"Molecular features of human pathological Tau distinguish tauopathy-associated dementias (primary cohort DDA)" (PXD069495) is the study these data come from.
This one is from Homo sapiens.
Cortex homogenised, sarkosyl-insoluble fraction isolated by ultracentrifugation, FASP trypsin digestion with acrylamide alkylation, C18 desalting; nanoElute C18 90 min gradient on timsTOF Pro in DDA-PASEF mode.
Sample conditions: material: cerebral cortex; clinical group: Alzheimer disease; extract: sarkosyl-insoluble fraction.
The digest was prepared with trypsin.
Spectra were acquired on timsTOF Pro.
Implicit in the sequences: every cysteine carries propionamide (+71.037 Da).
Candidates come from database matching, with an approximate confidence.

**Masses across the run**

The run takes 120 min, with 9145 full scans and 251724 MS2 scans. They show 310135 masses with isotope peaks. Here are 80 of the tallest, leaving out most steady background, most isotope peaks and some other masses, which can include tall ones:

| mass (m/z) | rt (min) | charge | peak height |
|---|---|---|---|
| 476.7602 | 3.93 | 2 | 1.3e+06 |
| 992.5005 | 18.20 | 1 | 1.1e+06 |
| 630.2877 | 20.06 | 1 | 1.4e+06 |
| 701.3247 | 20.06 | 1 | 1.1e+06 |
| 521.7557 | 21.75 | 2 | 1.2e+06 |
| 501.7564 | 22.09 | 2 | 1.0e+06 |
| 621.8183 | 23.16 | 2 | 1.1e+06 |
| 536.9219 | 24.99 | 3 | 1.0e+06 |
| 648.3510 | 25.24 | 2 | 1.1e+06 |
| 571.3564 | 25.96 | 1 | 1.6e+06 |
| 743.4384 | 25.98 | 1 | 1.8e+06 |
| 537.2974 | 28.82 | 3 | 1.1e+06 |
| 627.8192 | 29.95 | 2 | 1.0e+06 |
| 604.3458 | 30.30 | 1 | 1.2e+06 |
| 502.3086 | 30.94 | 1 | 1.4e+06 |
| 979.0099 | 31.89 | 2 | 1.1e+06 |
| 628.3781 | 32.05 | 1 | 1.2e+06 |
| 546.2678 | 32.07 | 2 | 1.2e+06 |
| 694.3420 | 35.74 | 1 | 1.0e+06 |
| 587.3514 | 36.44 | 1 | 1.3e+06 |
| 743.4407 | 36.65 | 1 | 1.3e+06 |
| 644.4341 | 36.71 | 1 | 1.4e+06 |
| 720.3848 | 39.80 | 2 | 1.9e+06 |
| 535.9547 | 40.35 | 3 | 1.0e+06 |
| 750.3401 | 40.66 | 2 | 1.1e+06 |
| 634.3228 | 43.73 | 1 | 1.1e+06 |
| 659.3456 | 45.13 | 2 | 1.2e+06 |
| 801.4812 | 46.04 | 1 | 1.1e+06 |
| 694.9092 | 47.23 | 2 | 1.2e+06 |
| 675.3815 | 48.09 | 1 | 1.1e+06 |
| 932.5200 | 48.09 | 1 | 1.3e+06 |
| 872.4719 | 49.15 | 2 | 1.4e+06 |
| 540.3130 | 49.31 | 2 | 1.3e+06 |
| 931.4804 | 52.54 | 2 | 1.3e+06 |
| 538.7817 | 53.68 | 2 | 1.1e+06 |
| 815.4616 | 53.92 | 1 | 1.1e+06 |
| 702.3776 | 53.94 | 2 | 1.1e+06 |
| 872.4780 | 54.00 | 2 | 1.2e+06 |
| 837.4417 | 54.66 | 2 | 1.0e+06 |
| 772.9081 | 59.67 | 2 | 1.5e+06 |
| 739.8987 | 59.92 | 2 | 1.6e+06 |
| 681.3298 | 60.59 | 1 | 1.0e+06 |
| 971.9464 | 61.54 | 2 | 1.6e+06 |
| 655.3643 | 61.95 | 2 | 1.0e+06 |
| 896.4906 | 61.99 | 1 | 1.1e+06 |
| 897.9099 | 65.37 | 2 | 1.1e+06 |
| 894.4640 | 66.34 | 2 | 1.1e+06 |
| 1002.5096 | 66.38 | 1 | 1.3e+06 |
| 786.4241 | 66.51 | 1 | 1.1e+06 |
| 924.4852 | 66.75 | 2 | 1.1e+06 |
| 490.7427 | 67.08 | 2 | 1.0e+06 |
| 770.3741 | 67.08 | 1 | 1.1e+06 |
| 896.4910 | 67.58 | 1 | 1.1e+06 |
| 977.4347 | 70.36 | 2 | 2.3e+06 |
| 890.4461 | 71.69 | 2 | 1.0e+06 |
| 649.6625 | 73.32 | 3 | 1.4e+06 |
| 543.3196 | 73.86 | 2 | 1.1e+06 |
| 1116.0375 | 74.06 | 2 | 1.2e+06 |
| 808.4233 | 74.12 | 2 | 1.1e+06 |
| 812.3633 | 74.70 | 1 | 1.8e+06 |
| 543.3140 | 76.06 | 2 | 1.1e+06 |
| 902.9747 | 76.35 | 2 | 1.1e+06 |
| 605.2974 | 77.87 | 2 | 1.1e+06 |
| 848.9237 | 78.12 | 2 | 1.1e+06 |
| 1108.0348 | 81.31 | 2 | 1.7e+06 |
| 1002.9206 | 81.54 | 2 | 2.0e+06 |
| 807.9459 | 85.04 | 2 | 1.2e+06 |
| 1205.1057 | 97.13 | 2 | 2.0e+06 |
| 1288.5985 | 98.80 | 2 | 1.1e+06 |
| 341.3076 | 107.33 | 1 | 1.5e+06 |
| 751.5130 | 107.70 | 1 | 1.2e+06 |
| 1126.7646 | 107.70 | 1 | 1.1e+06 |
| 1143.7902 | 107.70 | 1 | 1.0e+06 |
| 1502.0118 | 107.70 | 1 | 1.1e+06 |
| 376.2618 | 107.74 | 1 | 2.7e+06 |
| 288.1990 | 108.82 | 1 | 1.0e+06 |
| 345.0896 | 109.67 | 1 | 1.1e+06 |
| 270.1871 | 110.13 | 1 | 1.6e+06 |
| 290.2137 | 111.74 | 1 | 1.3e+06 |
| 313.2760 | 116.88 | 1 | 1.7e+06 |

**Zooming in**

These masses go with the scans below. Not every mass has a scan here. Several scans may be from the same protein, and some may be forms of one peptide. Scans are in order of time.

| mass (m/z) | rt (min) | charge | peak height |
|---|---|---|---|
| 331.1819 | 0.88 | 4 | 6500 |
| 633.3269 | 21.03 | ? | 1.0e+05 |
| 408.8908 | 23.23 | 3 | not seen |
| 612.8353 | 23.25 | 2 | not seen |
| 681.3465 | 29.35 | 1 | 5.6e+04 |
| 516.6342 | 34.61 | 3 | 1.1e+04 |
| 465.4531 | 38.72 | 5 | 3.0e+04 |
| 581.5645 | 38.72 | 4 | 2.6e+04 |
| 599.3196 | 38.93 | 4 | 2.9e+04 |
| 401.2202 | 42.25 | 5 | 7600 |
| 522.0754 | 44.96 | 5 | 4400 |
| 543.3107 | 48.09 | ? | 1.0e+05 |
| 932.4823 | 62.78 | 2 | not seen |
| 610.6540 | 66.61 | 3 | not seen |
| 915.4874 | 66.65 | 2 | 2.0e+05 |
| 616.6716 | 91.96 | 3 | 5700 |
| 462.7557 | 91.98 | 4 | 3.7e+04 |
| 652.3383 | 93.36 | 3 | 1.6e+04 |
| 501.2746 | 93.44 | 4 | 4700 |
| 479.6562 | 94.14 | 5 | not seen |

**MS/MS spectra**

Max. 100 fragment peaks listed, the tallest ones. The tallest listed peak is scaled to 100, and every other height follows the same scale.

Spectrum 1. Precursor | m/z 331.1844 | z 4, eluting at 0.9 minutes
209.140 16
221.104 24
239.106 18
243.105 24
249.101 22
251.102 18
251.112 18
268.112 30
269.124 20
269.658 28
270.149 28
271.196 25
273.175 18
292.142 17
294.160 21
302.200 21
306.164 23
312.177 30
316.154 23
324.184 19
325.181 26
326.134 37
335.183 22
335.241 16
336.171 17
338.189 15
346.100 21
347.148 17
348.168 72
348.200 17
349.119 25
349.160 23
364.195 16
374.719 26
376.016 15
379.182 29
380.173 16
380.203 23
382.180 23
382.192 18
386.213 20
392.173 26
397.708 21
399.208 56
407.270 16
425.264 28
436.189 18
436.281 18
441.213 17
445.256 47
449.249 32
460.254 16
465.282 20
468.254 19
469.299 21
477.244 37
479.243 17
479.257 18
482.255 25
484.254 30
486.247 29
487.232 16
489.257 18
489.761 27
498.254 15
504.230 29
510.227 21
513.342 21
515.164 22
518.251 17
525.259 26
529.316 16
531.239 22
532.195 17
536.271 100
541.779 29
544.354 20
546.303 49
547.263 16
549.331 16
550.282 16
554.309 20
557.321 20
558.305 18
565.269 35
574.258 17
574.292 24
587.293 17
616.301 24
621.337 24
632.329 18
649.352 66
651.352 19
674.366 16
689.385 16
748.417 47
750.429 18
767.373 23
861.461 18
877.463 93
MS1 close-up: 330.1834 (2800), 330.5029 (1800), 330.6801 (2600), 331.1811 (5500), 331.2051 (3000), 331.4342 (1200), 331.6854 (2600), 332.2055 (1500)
Candidate peptides:
- PPIHEVIHSHR (prob. 99%)
From: Hyaluronan and proteoglycan link protein 2 (HAPLN2, Q9GZV7)
Annotation: 312.177: y2, 399.208: y3, 536.271: y4, 649.352: y5, 325.181: y5++, 748.417: y6, 374.719: y6++, 877.463: y7, 445.256: b4, 574.292: b5, 382.180: y3-NH3, 518.251: y4-H2O, 632.329: y5-NH3, 546.303: a5, 348.200: int PIH, 477.244: int PIHE

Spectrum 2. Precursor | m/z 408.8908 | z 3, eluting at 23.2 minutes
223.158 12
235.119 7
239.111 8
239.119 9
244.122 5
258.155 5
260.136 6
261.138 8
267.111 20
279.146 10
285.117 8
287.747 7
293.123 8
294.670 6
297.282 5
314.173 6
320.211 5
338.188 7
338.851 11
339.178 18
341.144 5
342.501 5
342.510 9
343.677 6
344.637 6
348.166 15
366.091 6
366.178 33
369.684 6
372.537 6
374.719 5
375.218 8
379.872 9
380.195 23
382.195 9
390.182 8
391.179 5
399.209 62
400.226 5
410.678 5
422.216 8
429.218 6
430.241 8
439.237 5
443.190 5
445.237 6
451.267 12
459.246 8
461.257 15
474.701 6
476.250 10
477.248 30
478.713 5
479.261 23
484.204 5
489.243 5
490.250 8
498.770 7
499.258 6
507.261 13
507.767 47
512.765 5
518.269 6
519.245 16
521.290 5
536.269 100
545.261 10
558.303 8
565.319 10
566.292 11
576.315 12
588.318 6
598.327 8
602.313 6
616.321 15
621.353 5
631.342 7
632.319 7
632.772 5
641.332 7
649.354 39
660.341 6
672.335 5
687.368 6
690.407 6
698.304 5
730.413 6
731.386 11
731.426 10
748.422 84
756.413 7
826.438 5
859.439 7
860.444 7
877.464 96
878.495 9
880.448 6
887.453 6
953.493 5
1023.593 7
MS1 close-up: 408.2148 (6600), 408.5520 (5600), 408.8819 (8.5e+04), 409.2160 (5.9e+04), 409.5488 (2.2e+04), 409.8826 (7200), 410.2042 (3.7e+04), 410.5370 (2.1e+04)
Against scan 1, the neutral mass is about 97.06 Da lighter. The peaks in common include that scan's y3, y4, y5, y6, y6++ and y7.
Candidate peptides:
- PIHEVIHSHR (prob. 99%)
From: Hyaluronan and proteoglycan link protein 2 (HAPLN2, Q9GZV7)
Annotation: 399.209: y3, 536.269: y4, 649.354: y5, 748.422: y6, 374.719: y6++, 877.464: y7, 439.237: y7++, 507.767: y8++, 477.248: b4, 576.315: b5, 519.245: y4-NH3, 631.342: y5-H2O, 730.413: y6-H2O, 860.444: y7-NH3, 499.258: y8-NH3++, 558.303: b5-H2O, 320.211: a3, 267.111: int HE, 348.166: int HEV-H2O, 366.178: int HEV, 380.195: int IHE, 479.261: int IHEV

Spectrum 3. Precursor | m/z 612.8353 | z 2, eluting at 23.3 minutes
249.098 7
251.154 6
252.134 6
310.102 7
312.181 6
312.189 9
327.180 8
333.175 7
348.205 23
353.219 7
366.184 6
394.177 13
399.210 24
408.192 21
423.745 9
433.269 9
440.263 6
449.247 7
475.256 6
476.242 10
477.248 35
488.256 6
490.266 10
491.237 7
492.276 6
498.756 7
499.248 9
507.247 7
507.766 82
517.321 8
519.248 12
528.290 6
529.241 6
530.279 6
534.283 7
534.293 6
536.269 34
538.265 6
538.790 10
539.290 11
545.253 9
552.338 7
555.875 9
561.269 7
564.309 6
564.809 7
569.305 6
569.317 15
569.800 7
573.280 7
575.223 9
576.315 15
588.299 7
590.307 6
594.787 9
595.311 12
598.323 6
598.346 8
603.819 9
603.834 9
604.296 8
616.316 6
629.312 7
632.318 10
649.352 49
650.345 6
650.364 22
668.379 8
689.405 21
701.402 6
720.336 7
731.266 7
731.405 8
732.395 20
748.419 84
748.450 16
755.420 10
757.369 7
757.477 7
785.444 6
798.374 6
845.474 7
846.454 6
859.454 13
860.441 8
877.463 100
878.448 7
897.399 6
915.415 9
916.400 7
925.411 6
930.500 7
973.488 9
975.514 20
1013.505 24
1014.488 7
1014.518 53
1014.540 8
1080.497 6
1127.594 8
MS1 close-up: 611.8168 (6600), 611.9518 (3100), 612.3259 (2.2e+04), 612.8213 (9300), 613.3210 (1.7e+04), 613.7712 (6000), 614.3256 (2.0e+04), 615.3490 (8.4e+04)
Same neutral mass as scan 2, in a different charge state and at about the same time. Recurring here: scan 2's b4, b5, y3, y4, y5, y6, y7 and y8++.
Candidate peptides:
- PIHEVIHSHR (prob. 99%)
From: Hyaluronan and proteoglycan link protein 2 (HAPLN2, Q9GZV7)
Annotation: 312.181: y2, 399.210: y3, 536.269: y4, 649.352: y5, 748.419: y6, 877.463: y7, 1014.518: y8, 507.766: y8++, 1127.594: y9, 564.309: y9++, 348.205: b3, 477.248: b4, 576.315: b5, 689.405: b6, 519.248: y4-NH3, 632.318: y5-NH3, 731.405: y6-NH3, 859.454: y7-H2O, 860.441: y7-NH3, 498.756: y8-H2O++, 499.248: y8-NH3++, 603.834: prec-H2O++, 564.809: y9++ isotope

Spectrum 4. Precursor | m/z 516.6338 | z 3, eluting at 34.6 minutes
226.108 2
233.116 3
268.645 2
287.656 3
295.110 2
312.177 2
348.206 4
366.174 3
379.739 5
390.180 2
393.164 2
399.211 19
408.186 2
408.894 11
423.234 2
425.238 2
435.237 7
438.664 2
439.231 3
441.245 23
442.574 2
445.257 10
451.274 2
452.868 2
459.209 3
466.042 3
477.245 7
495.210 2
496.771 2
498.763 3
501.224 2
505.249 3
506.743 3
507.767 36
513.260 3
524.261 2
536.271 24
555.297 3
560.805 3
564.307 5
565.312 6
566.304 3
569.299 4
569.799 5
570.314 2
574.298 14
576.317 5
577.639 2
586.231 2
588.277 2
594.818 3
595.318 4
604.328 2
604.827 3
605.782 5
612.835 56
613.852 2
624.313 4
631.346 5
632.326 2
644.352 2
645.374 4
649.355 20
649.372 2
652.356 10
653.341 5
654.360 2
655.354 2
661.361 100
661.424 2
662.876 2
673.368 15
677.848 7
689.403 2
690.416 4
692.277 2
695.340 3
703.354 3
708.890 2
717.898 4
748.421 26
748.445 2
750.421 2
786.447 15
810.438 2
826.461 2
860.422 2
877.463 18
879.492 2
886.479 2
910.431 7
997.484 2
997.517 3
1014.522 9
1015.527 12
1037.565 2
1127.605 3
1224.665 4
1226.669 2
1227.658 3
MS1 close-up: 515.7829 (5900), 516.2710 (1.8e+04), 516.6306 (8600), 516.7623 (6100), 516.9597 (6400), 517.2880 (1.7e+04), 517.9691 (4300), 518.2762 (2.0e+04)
Relative to scan 1, the neutral mass is about 226.17 Da heavier. The peaks in common include scan 1's y2, y3, y4, y5, y6 and y7.
Candidate peptides:
- LLPPIHEVIHSHR (prob. 99%)
From: Hyaluronan and proteoglycan link protein 2 (HAPLN2, Q9GZV7)
Annotation: 312.177: y2, 399.211: y3, 536.271: y4, 649.355: y5, 748.421: y6, 877.463: y7, 439.231: y7++, 1014.522: y8, 507.767: y8++, 1127.605: y9, 564.307: y9++, 1224.665: y10, 612.835: y10++, 408.894: y10+++, 661.361: y11++, 441.245: y11+++, 717.898: y12++, 631.346: y5-H2O, 632.326: y5-NH3, 997.484: y8-NH3, 498.763: y8-H2O++, 555.297: y9-H2O++, 604.328: y10-NH3++, 652.356: y11-H2O++, 708.890: y12-H2O++, 348.206: int PIH, 366.174: int HEV, 445.257: int PPIH, 477.245: int PIHE, 574.298: int PPIHE, 576.317: int PIHEV, 673.368: int PPIHEV, 689.403: int PIHEVI, 604.827: y10-NH3++ isotope

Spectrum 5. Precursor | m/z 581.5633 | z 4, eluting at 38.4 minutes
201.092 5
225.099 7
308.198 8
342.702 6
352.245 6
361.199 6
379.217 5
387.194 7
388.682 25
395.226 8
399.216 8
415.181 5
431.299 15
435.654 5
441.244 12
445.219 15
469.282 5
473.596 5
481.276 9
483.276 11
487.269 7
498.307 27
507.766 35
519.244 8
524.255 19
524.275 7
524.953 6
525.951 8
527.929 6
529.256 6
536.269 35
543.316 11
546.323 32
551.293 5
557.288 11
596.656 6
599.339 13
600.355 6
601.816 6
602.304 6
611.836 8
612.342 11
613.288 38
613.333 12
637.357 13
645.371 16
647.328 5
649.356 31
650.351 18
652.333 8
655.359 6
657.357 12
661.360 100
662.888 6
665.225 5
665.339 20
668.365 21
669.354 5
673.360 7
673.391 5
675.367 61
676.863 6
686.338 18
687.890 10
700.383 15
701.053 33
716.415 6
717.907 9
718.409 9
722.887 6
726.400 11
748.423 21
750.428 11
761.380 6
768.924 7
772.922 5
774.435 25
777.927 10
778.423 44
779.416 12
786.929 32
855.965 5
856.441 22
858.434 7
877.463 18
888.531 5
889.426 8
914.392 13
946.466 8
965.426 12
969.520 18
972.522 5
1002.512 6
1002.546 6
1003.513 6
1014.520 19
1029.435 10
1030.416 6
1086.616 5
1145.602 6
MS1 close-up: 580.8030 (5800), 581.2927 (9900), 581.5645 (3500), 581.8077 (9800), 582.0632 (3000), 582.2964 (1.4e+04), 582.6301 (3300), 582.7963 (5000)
Relative to scan 4, this peptide measures about 775.34 Da heavier. Recurring here: that scan's y5, y6, y7, y8, y8++, y11++, y11+++ and y12++.
Candidate peptides:
- SHPGPHYLLPPIHEVIHSHR (prob. 99%)
From: Hyaluronan and proteoglycan link protein 2 (HAPLN2, Q9GZV7)
Annotation: 399.216: y3, 536.269: y4, 649.356: y5, 748.423: y6, 877.463: y7, 1014.520: y8, 507.766: y8++, 661.360: y11++, 441.244: y11+++, 717.907: y12++, 774.435: y13++, 855.965: y14++, 700.383: y18+++, 225.099: b2, 613.288: b6, 388.682: b7++, 889.426: b8, 445.219: b8++, 1002.512: b9, 655.359: b12++, 596.656: b16+++, 519.244: y4-NH3, 779.416: b14-H2O++, 308.198: int LPP, 665.339: int PGPHYL, 718.409: y12++ isotope, 1003.513: b9 isotope

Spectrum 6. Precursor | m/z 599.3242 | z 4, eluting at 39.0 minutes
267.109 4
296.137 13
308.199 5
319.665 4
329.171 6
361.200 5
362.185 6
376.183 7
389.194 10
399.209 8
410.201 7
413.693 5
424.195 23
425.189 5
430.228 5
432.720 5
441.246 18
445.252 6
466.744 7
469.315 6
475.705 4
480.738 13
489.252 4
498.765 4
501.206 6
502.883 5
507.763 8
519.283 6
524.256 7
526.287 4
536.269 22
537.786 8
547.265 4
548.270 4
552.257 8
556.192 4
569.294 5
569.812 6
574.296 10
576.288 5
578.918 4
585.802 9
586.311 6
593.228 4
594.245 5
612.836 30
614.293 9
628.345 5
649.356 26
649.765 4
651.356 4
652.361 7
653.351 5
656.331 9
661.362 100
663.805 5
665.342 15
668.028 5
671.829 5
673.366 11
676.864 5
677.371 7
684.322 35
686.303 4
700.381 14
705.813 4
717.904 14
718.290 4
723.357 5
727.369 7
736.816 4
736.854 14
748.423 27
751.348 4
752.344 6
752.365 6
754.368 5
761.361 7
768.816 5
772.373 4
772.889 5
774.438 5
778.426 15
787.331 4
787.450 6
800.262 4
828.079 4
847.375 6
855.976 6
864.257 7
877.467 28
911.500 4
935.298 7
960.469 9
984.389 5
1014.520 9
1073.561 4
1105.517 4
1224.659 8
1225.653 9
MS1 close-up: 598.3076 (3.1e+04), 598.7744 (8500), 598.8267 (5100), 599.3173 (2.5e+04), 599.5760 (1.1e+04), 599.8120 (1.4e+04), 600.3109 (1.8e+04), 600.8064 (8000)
Compared with scan 5, the neutral mass is about 71.04 Da heavier. Shared peaks include that scan's y8, y8++, y11++, y11+++, y12++, y13++, y14++ and y18+++. Moved by the same mass, divided by the ion's charge: that scan's b2 to 296.137 (b3 here), b6 to 684.322 (b7 here), b7++ to 424.195 (b8++ here), b8 to 960.469 (b9 here), b8++ to 480.738 (b9++ here).
Candidate peptides:
- ASHPGPHYLLPPIHEVIHSHR (prob. 99%)
From: Hyaluronan and proteoglycan link protein 2 (HAPLN2, Q9GZV7)
Annotation: 399.209: y3, 536.269: y4, 649.356: y5, 748.423: y6, 877.467: y7, 1014.520: y8, 507.763: y8++, 1224.659: y10, 612.836: y10++, 661.362: y11++, 441.246: y11+++, 717.904: y12++, 774.438: y13++, 855.976: y14++, 668.028: y17+++, 700.381: y18+++, 296.137: b3, 547.265: b6, 684.322: b7, 847.375: b8, 424.195: b8++, 960.469: b9, 480.738: b9++, 1073.561: b10, 585.802: b11++, 430.228: y7-H2O++, 498.765: y8-H2O++, 652.361: y11-H2O++, 656.331: a7, 267.109: int HE, 308.199: int LPP, 389.194: int HPGP, 552.257: int PGPHY, 574.296: int PPIHE, 665.342: int PGPHYL, 673.366: int PPIHEV, 1225.653: y10 isotope

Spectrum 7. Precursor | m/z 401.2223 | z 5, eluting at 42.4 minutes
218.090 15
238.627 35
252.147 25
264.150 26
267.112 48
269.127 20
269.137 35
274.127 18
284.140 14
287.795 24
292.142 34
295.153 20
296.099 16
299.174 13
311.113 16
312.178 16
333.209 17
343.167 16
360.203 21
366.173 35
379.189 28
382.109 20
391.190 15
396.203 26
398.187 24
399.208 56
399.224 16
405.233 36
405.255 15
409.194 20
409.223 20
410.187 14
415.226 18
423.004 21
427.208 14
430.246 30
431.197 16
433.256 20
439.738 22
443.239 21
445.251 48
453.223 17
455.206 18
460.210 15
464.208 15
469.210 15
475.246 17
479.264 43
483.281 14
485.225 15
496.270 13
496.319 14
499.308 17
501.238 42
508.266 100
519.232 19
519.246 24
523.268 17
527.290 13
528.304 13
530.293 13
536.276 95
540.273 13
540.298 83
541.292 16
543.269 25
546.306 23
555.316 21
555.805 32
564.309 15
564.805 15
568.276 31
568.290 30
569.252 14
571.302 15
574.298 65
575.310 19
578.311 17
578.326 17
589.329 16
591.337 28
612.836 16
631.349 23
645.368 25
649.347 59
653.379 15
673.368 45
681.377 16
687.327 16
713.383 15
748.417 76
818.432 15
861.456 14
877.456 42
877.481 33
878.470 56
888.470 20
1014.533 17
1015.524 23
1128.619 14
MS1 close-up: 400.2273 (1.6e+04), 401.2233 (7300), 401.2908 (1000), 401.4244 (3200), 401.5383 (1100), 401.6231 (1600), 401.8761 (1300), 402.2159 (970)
Compared with scan 5, the neutral mass is about 321.15 Da lighter. The peaks in common include that scan's y3, y4, y5, y6, y7 and y8. Moved by the same mass: scan 5's b6 to 292.142 (b3 here), b8 to 568.290 (b5 here), b9 to 681.377 (b6 here).
Candidate peptides:
- GPHYLLPPIHEVIHSHR (prob. 99%)
From: Hyaluronan and proteoglycan link protein 2 (HAPLN2, Q9GZV7)
Annotation: 312.178: y2, 399.208: y3, 536.276: y4, 649.347: y5, 748.417: y6, 877.456: y7, 1014.533: y8, 564.309: y9++, 612.836: y10++, 292.142: b3, 455.206: b4, 568.290: b5, 681.377: b6, 295.153: y2-NH3, 519.246: y4-NH3, 631.349: y5-H2O, 555.805: y9-NH3++, 274.127: b3-H2O, 264.150: a3, 427.208: a4, 540.298: a5, 653.379: a6, 398.187: int PHY, 475.246: int IHSH, 479.264: int IHEV, 574.298: int PPIHE, 673.368: int PPIHEV, 564.805: y9++ isotope

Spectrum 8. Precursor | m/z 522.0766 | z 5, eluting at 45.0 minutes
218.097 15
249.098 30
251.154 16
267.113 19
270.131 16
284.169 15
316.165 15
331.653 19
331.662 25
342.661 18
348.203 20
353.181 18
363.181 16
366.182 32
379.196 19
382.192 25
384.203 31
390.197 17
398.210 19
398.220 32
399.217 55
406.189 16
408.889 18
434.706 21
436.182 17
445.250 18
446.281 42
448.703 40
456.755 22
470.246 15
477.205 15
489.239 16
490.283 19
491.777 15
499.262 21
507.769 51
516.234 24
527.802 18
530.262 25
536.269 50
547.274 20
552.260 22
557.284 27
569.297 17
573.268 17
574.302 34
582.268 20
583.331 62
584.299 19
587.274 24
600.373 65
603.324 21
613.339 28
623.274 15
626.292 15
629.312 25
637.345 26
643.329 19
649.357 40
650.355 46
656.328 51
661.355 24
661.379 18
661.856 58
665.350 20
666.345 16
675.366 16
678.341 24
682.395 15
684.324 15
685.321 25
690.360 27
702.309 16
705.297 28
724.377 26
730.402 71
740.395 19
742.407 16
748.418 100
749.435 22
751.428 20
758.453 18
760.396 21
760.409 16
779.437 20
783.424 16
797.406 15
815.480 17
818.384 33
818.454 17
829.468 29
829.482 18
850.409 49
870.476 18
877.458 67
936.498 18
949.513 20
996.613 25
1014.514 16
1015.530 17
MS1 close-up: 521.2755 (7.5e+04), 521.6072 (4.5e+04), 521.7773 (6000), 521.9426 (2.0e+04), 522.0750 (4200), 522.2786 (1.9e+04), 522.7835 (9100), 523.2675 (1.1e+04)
Compared with scan 6, this peptide measures about 212.08 Da heavier. The peaks in common include that scan's y3, y4, y5, y6, y7, y8, y8++ and y11++.
Candidate peptides:
- DPASHPGPHYLLPPIHEVIHSHR (prob. 90%)
From: Hyaluronan and proteoglycan link protein 2 (HAPLN2, Q9GZV7)
Annotation: 399.217: y3, 536.269: y4, 649.357: y5, 748.418: y6, 877.458: y7, 1014.514: y8, 507.769: y8++, 408.889: y10+++, 661.355: y11++, 331.653: b7++, 448.703: b9++, 643.329: b12++, 730.402: y6-H2O, 348.203: int PIH, 552.260: int PGPHY, 574.302: int PPIHE

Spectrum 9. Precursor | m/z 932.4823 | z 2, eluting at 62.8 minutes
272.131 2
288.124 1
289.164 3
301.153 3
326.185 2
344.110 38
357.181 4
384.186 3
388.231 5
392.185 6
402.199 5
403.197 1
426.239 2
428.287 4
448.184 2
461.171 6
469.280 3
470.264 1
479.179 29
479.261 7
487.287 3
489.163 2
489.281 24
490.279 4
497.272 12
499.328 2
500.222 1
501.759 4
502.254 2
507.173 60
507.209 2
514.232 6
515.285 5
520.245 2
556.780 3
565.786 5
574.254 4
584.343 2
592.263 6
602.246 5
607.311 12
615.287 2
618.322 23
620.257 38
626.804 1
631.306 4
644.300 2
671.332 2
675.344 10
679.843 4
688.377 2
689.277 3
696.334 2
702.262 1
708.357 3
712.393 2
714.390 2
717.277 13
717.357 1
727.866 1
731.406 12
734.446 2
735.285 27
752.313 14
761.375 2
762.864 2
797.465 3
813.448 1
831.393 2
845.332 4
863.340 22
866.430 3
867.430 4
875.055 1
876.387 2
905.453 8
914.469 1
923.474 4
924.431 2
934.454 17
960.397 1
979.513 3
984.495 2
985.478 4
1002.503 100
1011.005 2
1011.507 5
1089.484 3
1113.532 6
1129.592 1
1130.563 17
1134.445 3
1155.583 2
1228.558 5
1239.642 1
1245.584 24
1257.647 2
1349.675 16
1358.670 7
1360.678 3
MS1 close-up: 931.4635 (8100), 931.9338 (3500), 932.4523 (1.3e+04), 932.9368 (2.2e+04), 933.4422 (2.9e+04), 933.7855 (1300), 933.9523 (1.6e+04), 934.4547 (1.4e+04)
Candidate peptides: no confident match

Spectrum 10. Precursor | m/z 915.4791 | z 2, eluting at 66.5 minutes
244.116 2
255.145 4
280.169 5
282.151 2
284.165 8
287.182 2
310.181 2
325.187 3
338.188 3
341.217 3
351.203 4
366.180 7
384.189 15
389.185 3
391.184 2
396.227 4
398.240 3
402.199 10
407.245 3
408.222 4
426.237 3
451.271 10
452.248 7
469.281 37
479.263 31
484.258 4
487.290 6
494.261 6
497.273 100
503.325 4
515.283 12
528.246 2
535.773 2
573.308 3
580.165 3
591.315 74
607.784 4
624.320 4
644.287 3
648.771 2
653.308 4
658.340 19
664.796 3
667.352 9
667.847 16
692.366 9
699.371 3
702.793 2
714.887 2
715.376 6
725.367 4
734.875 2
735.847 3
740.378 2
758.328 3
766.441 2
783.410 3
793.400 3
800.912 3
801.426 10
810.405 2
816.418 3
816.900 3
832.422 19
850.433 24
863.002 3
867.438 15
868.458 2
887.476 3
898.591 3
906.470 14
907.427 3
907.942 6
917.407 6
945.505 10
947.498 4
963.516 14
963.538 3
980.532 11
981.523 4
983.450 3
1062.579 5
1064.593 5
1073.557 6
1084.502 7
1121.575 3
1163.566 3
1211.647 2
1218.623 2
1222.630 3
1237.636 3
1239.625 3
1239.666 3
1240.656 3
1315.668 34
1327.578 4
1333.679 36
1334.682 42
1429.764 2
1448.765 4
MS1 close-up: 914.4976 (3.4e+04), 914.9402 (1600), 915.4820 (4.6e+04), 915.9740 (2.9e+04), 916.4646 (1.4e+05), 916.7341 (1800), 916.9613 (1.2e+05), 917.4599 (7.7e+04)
Candidate peptides:
- GAT(-18.01)ATLPCVLGTTPPSYK (prob. 45%)
- GATAT(-18.01)LPCVLGTTPPSYK (prob. 40%)
Localization is not certain.
From: Hyaluronan and proteoglycan link protein 2 (HAPLN2, Q9GZV7), if the peptide is right
Annotation for the leading candidate: 310.181: y2, 494.261: y4, 591.315: y5, 692.366: y6, 793.400: y7, 850.433: y8, 963.516: y9, 1062.579: y10, 1333.679: y12, 667.352: y12++, 384.189: b5, 497.273: b6, 867.438: b9, 980.532: b10, 1239.625: b13, 573.308: y5-H2O, 832.422: y8-H2O, 945.505: y9-H2O, 1218.623: y11-H2O, 1315.668: y12-H2O, 658.340: y12-H2O++, 1429.764: y13-NH3, 714.887: y13-H2O++, 715.376: y13-NH3++, 800.912: y15-H2O++, 801.426: y15-NH3++, 366.180: b5-H2O, 479.263: b6-H2O, 469.281: a6, 1211.647: a13, 906.470: prec-H2O++, 484.258: int LPCV, 1334.682: y12 isotope

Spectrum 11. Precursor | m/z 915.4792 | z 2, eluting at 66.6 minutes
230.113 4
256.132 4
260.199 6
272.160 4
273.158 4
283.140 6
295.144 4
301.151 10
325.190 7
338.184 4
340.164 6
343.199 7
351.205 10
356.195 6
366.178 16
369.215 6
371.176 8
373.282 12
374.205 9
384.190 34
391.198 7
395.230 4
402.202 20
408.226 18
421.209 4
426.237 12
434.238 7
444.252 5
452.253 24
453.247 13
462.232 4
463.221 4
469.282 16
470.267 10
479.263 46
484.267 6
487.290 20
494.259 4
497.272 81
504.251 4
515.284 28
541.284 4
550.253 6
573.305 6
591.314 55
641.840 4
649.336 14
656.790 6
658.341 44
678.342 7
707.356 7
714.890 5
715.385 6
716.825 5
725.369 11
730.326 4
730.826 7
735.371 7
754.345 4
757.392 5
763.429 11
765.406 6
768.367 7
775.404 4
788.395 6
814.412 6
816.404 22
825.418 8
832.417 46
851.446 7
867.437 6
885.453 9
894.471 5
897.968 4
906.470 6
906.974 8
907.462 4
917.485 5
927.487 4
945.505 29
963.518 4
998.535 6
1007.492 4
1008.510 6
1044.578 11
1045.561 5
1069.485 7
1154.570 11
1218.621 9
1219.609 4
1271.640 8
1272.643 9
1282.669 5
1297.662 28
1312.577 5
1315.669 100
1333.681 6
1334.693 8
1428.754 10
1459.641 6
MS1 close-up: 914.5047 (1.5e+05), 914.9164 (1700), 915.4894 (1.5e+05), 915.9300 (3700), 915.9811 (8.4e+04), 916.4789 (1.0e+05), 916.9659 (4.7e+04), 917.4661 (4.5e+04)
Candidate peptides:
- GATATLPCVLGT(-18.01)TPPSYK (prob. 45%)
- GATATLPCVLGTT(-18.01)PPSYK (prob. 45%)
Localization is not certain.
From: Hyaluronan and proteoglycan link protein 2 (HAPLN2, Q9GZV7)
Annotation for the leading candidate: 494.259: y4, 591.314: y5, 775.404: y7, 832.417: y8, 945.505: y9, 1044.578: y10, 1218.621: y11, 1315.669: y12, 658.341: y12++, 1428.754: y13, 714.890: y13++, 765.406: y14++, 851.446: y16++, 230.113: b3, 301.151: b4, 402.202: b5, 515.284: b6, 885.453: b9, 998.535: b10, 573.305: y5-H2O, 757.392: y7-H2O, 814.412: y8-H2O, 927.487: y9-H2O, 1297.662: y12-H2O, 649.336: y12-H2O++, 283.140: b4-H2O, 384.190: b5-H2O, 497.272: b6-H2O, 768.367: b8-H2O, 867.437: b9-H2O, 273.158: a4, 374.205: a5, 487.290: a6, 906.470: prec-H2O++, 906.974: prec-NH3++, 371.176: int PCV, 541.284: int PCVLG

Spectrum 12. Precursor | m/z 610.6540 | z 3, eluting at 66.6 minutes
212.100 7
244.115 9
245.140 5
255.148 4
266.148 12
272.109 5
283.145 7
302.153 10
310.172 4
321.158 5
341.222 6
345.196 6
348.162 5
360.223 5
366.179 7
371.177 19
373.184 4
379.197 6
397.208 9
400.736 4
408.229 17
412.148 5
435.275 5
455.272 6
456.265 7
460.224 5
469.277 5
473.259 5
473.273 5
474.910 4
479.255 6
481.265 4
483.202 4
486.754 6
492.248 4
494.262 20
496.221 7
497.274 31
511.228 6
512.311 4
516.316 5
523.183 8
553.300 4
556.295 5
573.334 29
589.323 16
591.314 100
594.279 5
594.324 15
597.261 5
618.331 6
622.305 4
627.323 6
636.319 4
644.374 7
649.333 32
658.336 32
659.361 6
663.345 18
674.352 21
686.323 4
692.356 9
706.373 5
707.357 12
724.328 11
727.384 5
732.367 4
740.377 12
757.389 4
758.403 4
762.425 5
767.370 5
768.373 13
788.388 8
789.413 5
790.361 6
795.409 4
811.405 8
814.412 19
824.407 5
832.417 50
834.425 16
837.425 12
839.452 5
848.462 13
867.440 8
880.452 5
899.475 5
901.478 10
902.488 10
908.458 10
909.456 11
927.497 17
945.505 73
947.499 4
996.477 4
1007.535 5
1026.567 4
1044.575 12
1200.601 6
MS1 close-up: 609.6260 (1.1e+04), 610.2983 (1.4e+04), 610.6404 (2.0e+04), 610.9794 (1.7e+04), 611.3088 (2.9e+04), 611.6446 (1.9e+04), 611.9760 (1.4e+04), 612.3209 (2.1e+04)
Candidate peptides:
- GATATLPCVLGTT(-18.01)PPSYK (prob. 45%)
- GATATLPCVLGT(-18.01)TPPSYK (prob. 45%)
Localization is not certain.
From: Hyaluronan and proteoglycan link protein 2 (HAPLN2, Q9GZV7)
Annotation for the leading candidate: 310.172: y2, 397.208: y3, 494.262: y4, 591.314: y5, 674.352: y6, 832.417: y8, 945.505: y9, 473.259: y9++, 1044.575: y10, 658.336: y12++, 379.197: y3-H2O, 757.389: y7-H2O, 814.412: y8-H2O, 927.497: y9-H2O, 1026.567: y10-H2O, 1200.601: y11-H2O, 649.333: y12-H2O++, 706.373: y13-NH3++, 212.100: b3-H2O, 283.145: b4-H2O, 497.274: b6-H2O, 594.324: b7-H2O, 768.373: b8-H2O, 867.440: b9-H2O, 272.109: int PC, 371.177: int PCV

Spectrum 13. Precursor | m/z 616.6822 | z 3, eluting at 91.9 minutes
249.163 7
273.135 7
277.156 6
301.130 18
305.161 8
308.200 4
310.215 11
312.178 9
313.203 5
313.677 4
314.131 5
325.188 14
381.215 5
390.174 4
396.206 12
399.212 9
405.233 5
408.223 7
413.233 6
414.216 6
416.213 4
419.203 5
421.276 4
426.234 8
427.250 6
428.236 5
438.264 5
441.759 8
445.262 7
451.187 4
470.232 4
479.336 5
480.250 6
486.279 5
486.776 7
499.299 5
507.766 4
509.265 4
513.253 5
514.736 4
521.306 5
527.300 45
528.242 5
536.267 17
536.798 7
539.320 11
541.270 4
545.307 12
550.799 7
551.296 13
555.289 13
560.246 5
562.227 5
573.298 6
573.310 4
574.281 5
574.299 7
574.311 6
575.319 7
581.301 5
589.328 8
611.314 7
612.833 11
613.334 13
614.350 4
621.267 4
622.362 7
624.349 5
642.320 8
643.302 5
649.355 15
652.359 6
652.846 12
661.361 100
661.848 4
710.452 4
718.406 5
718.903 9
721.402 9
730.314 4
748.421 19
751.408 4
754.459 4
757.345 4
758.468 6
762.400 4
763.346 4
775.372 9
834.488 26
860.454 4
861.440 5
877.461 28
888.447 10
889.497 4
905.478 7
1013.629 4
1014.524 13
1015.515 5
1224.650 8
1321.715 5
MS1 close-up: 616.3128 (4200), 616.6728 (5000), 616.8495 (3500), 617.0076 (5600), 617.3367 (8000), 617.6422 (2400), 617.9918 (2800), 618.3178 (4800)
Relative to scan 7, the neutral mass is about 154.05 Da lighter. The peaks in common include scan 7's y2, y3, y4, y5, y6, y7, y8 and y10++.
Candidate peptides:
- HYLLPPIHEVIHSHR (prob. 90%)
From: Hyaluronan and proteoglycan link protein 2 (HAPLN2, Q9GZV7)
Annotation: 312.178: y2, 399.212: y3, 536.267: y4, 649.355: y5, 748.421: y6, 877.461: y7, 1014.524: y8, 507.766: y8++, 1224.650: y10, 612.833: y10++, 1321.715: y11, 661.361: y11++, 301.130: b2, 414.216: b3, 527.300: b4, 624.349: b5, 721.402: b6, 834.488: b7, 486.279: b8++, 550.799: b9++, 652.359: y11-H2O++, 652.846: y11-NH3++, 396.206: b3-H2O, 273.135: a2, 277.156: int YL, 308.200: int LPP, 574.299: int PPIHE, 613.334: y10++ isotope

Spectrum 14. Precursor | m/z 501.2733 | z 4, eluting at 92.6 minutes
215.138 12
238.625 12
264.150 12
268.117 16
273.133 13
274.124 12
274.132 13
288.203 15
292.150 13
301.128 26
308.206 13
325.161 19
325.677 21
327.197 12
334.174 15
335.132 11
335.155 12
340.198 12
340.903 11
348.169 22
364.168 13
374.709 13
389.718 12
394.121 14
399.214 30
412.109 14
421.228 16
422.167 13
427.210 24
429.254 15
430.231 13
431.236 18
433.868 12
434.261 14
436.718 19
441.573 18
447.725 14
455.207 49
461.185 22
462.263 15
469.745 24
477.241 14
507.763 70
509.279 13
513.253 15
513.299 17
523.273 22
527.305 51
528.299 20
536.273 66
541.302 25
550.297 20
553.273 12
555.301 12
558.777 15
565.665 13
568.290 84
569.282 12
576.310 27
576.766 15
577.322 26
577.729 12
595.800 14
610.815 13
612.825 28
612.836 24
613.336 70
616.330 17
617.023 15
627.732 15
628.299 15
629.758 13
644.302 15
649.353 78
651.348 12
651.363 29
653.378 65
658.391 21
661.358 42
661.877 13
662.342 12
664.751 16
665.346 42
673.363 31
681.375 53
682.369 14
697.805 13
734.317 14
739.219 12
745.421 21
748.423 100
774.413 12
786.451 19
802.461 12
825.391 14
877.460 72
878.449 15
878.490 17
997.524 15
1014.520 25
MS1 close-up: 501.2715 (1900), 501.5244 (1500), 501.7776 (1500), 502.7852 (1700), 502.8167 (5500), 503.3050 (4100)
The same neutral mass as scan 7, in a different charge state, but 50 min later. The peaks in common include scan 7's b6, y3, y4, y5, y6, y7, y8 and y10++.
Candidate peptides:
- GPHYLLPPIHEVIHSHR (prob. 99%)
From: Hyaluronan and proteoglycan link protein 2 (HAPLN2, Q9GZV7)
Annotation: 399.214: y3, 536.273: y4, 649.353: y5, 748.423: y6, 374.709: y6++, 877.460: y7, 1014.520: y8, 507.763: y8++, 612.836: y10++, 661.358: y11++, 455.207: b4, 568.290: b5, 681.375: b6, 389.718: b7++, 430.231: y7-H2O++, 555.301: y9-H2O++, 274.132: b3-H2O, 264.150: a3, 427.210: a4, 653.378: a6

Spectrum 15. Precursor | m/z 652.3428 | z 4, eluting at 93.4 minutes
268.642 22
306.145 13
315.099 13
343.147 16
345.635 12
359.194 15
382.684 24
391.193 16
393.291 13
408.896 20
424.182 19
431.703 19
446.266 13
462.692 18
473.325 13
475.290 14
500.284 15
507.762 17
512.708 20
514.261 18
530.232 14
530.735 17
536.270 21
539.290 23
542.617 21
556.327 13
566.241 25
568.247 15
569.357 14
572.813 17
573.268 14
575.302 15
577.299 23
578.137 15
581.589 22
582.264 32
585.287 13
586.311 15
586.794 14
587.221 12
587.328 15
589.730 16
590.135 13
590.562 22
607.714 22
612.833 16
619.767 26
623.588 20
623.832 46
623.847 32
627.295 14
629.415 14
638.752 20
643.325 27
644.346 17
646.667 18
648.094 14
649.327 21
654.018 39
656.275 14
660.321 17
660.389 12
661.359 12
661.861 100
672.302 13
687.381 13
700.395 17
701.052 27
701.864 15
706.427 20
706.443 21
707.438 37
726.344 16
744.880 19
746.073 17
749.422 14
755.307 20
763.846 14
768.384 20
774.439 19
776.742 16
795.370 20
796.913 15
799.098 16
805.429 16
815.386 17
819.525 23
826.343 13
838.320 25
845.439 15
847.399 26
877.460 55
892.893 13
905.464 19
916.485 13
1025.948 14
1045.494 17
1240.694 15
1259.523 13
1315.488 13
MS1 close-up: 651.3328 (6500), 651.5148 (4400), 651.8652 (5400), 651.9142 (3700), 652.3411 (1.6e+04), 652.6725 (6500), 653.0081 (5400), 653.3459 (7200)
Same neutral mass as scan 8, at another charge, but 48 min later. Recurring here: scan 8's b12++, y4, y7, y8++, y10+++ and y11++.
Candidate peptides:
- DPASHPGPHYLLPPIHEVIHSHR (prob. 50%)
From: Hyaluronan and proteoglycan link protein 2 (HAPLN2, Q9GZV7), if the peptide is right
Annotation: 536.270: y4, 268.642: y4++, 877.460: y7, 507.762: y8++, 612.833: y10++, 408.896: y10+++, 661.359: y11++, 774.439: y13++, 700.395: y18+++, 746.073: y19+++, 530.232: b10++, 643.325: b12++, 796.913: b15++, 577.299: b16+++, 648.094: prec-NH3++++, 530.735: b10++ isotope

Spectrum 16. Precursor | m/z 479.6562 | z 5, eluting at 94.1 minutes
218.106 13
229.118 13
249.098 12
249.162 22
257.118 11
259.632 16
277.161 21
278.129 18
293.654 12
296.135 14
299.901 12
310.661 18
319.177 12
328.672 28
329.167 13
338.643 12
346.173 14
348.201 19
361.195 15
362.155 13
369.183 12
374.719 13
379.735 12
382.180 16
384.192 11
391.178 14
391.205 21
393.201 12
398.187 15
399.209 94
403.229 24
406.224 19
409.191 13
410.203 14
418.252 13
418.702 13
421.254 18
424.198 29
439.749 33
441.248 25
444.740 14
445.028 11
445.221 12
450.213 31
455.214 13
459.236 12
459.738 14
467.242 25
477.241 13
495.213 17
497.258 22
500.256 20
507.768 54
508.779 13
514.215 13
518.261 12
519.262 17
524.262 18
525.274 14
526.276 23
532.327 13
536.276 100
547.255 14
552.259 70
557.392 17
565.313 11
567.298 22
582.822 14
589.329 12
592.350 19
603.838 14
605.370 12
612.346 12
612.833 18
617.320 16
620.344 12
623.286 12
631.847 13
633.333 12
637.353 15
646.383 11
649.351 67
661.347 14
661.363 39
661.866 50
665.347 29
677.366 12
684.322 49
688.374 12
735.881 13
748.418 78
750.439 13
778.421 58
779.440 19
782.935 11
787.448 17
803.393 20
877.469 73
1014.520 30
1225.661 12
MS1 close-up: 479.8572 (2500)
Same neutral mass as scan 6, in a different charge state, but 55 min later. Recurring here: scan 6's y5, y6, y7, y8, y8++, y10++, y11++ and y11+++.
Candidate peptides:
- ASHPGPHYLLPPIHEVIHSHR (prob. 99%)
From: Hyaluronan and proteoglycan link protein 2 (HAPLN2, Q9GZV7)
Annotation: 399.209: y3, 536.276: y4, 649.351: y5, 748.418: y6, 374.719: y6++, 877.469: y7, 1014.520: y8, 507.768: y8++, 612.833: y10++, 661.363: y11++, 441.248: y11+++, 296.135: b3, 450.213: b5, 547.255: b6, 684.322: b7, 424.198: b8++, 620.344: b17+++, 382.180: y3-NH3, 518.261: y4-H2O, 259.632: y4-H2O++, 603.838: y10-H2O++, 278.129: b3-H2O, 398.187: int PHY, 552.259: int PGPHY, 665.347: int PGPHYL, 661.866: y11++ isotope

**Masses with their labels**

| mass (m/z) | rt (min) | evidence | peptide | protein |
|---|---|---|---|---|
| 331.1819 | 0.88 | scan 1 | PPIHEVIHSHR | HAPLN2 |
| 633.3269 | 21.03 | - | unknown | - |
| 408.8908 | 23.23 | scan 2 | PIHEVIHSHR | HAPLN2 |
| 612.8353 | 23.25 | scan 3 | PIHEVIHSHR | HAPLN2 |
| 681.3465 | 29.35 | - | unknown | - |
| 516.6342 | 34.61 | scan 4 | LLPPIHEVIHSHR | HAPLN2 |
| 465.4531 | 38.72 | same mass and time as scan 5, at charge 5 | SHPGPHYLLPPIHEVIHSHR | HAPLN2 |
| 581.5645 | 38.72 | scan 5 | SHPGPHYLLPPIHEVIHSHR | HAPLN2 |
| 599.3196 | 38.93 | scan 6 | ASHPGPHYLLPPIHEVIHSHR | HAPLN2 |
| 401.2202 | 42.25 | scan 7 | GPHYLLPPIHEVIHSHR | HAPLN2 |
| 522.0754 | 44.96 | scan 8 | DPASHPGPHYLLPPIHEVIHSHR | HAPLN2 |
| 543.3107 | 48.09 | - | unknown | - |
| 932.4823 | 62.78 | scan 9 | unknown | - |
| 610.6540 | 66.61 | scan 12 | GATATLPCVLGTT(-18.01)PPSYK (site uncertain) | HAPLN2 |
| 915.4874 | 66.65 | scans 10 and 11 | GATATLPCVLGT(-18.01)TPPSYK (site uncertain) | HAPLN2 |
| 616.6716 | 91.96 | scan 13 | HYLLPPIHEVIHSHR | HAPLN2 |
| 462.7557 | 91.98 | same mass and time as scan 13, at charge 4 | HYLLPPIHEVIHSHR | HAPLN2 |
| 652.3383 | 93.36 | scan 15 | DPASHPGPHYLLPPIHEVIHSHR (uncertain) | HAPLN2, if the peptide is right |
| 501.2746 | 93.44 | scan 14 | GPHYLLPPIHEVIHSHR | HAPLN2 |
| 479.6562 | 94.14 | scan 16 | ASHPGPHYLLPPIHEVIHSHR | HAPLN2 |

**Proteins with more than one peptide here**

- Scans 1, 2, 3, 4, 5, 6, 7, 8, 11, 12, 13, 14 and 16: 9 peptides of Hyaluronan and proteoglycan link protein 2 (HAPLN2, Q9GZV7). These scans cover residues 27-67 of its 340 residues. Scans 10 and 15 may belong here too.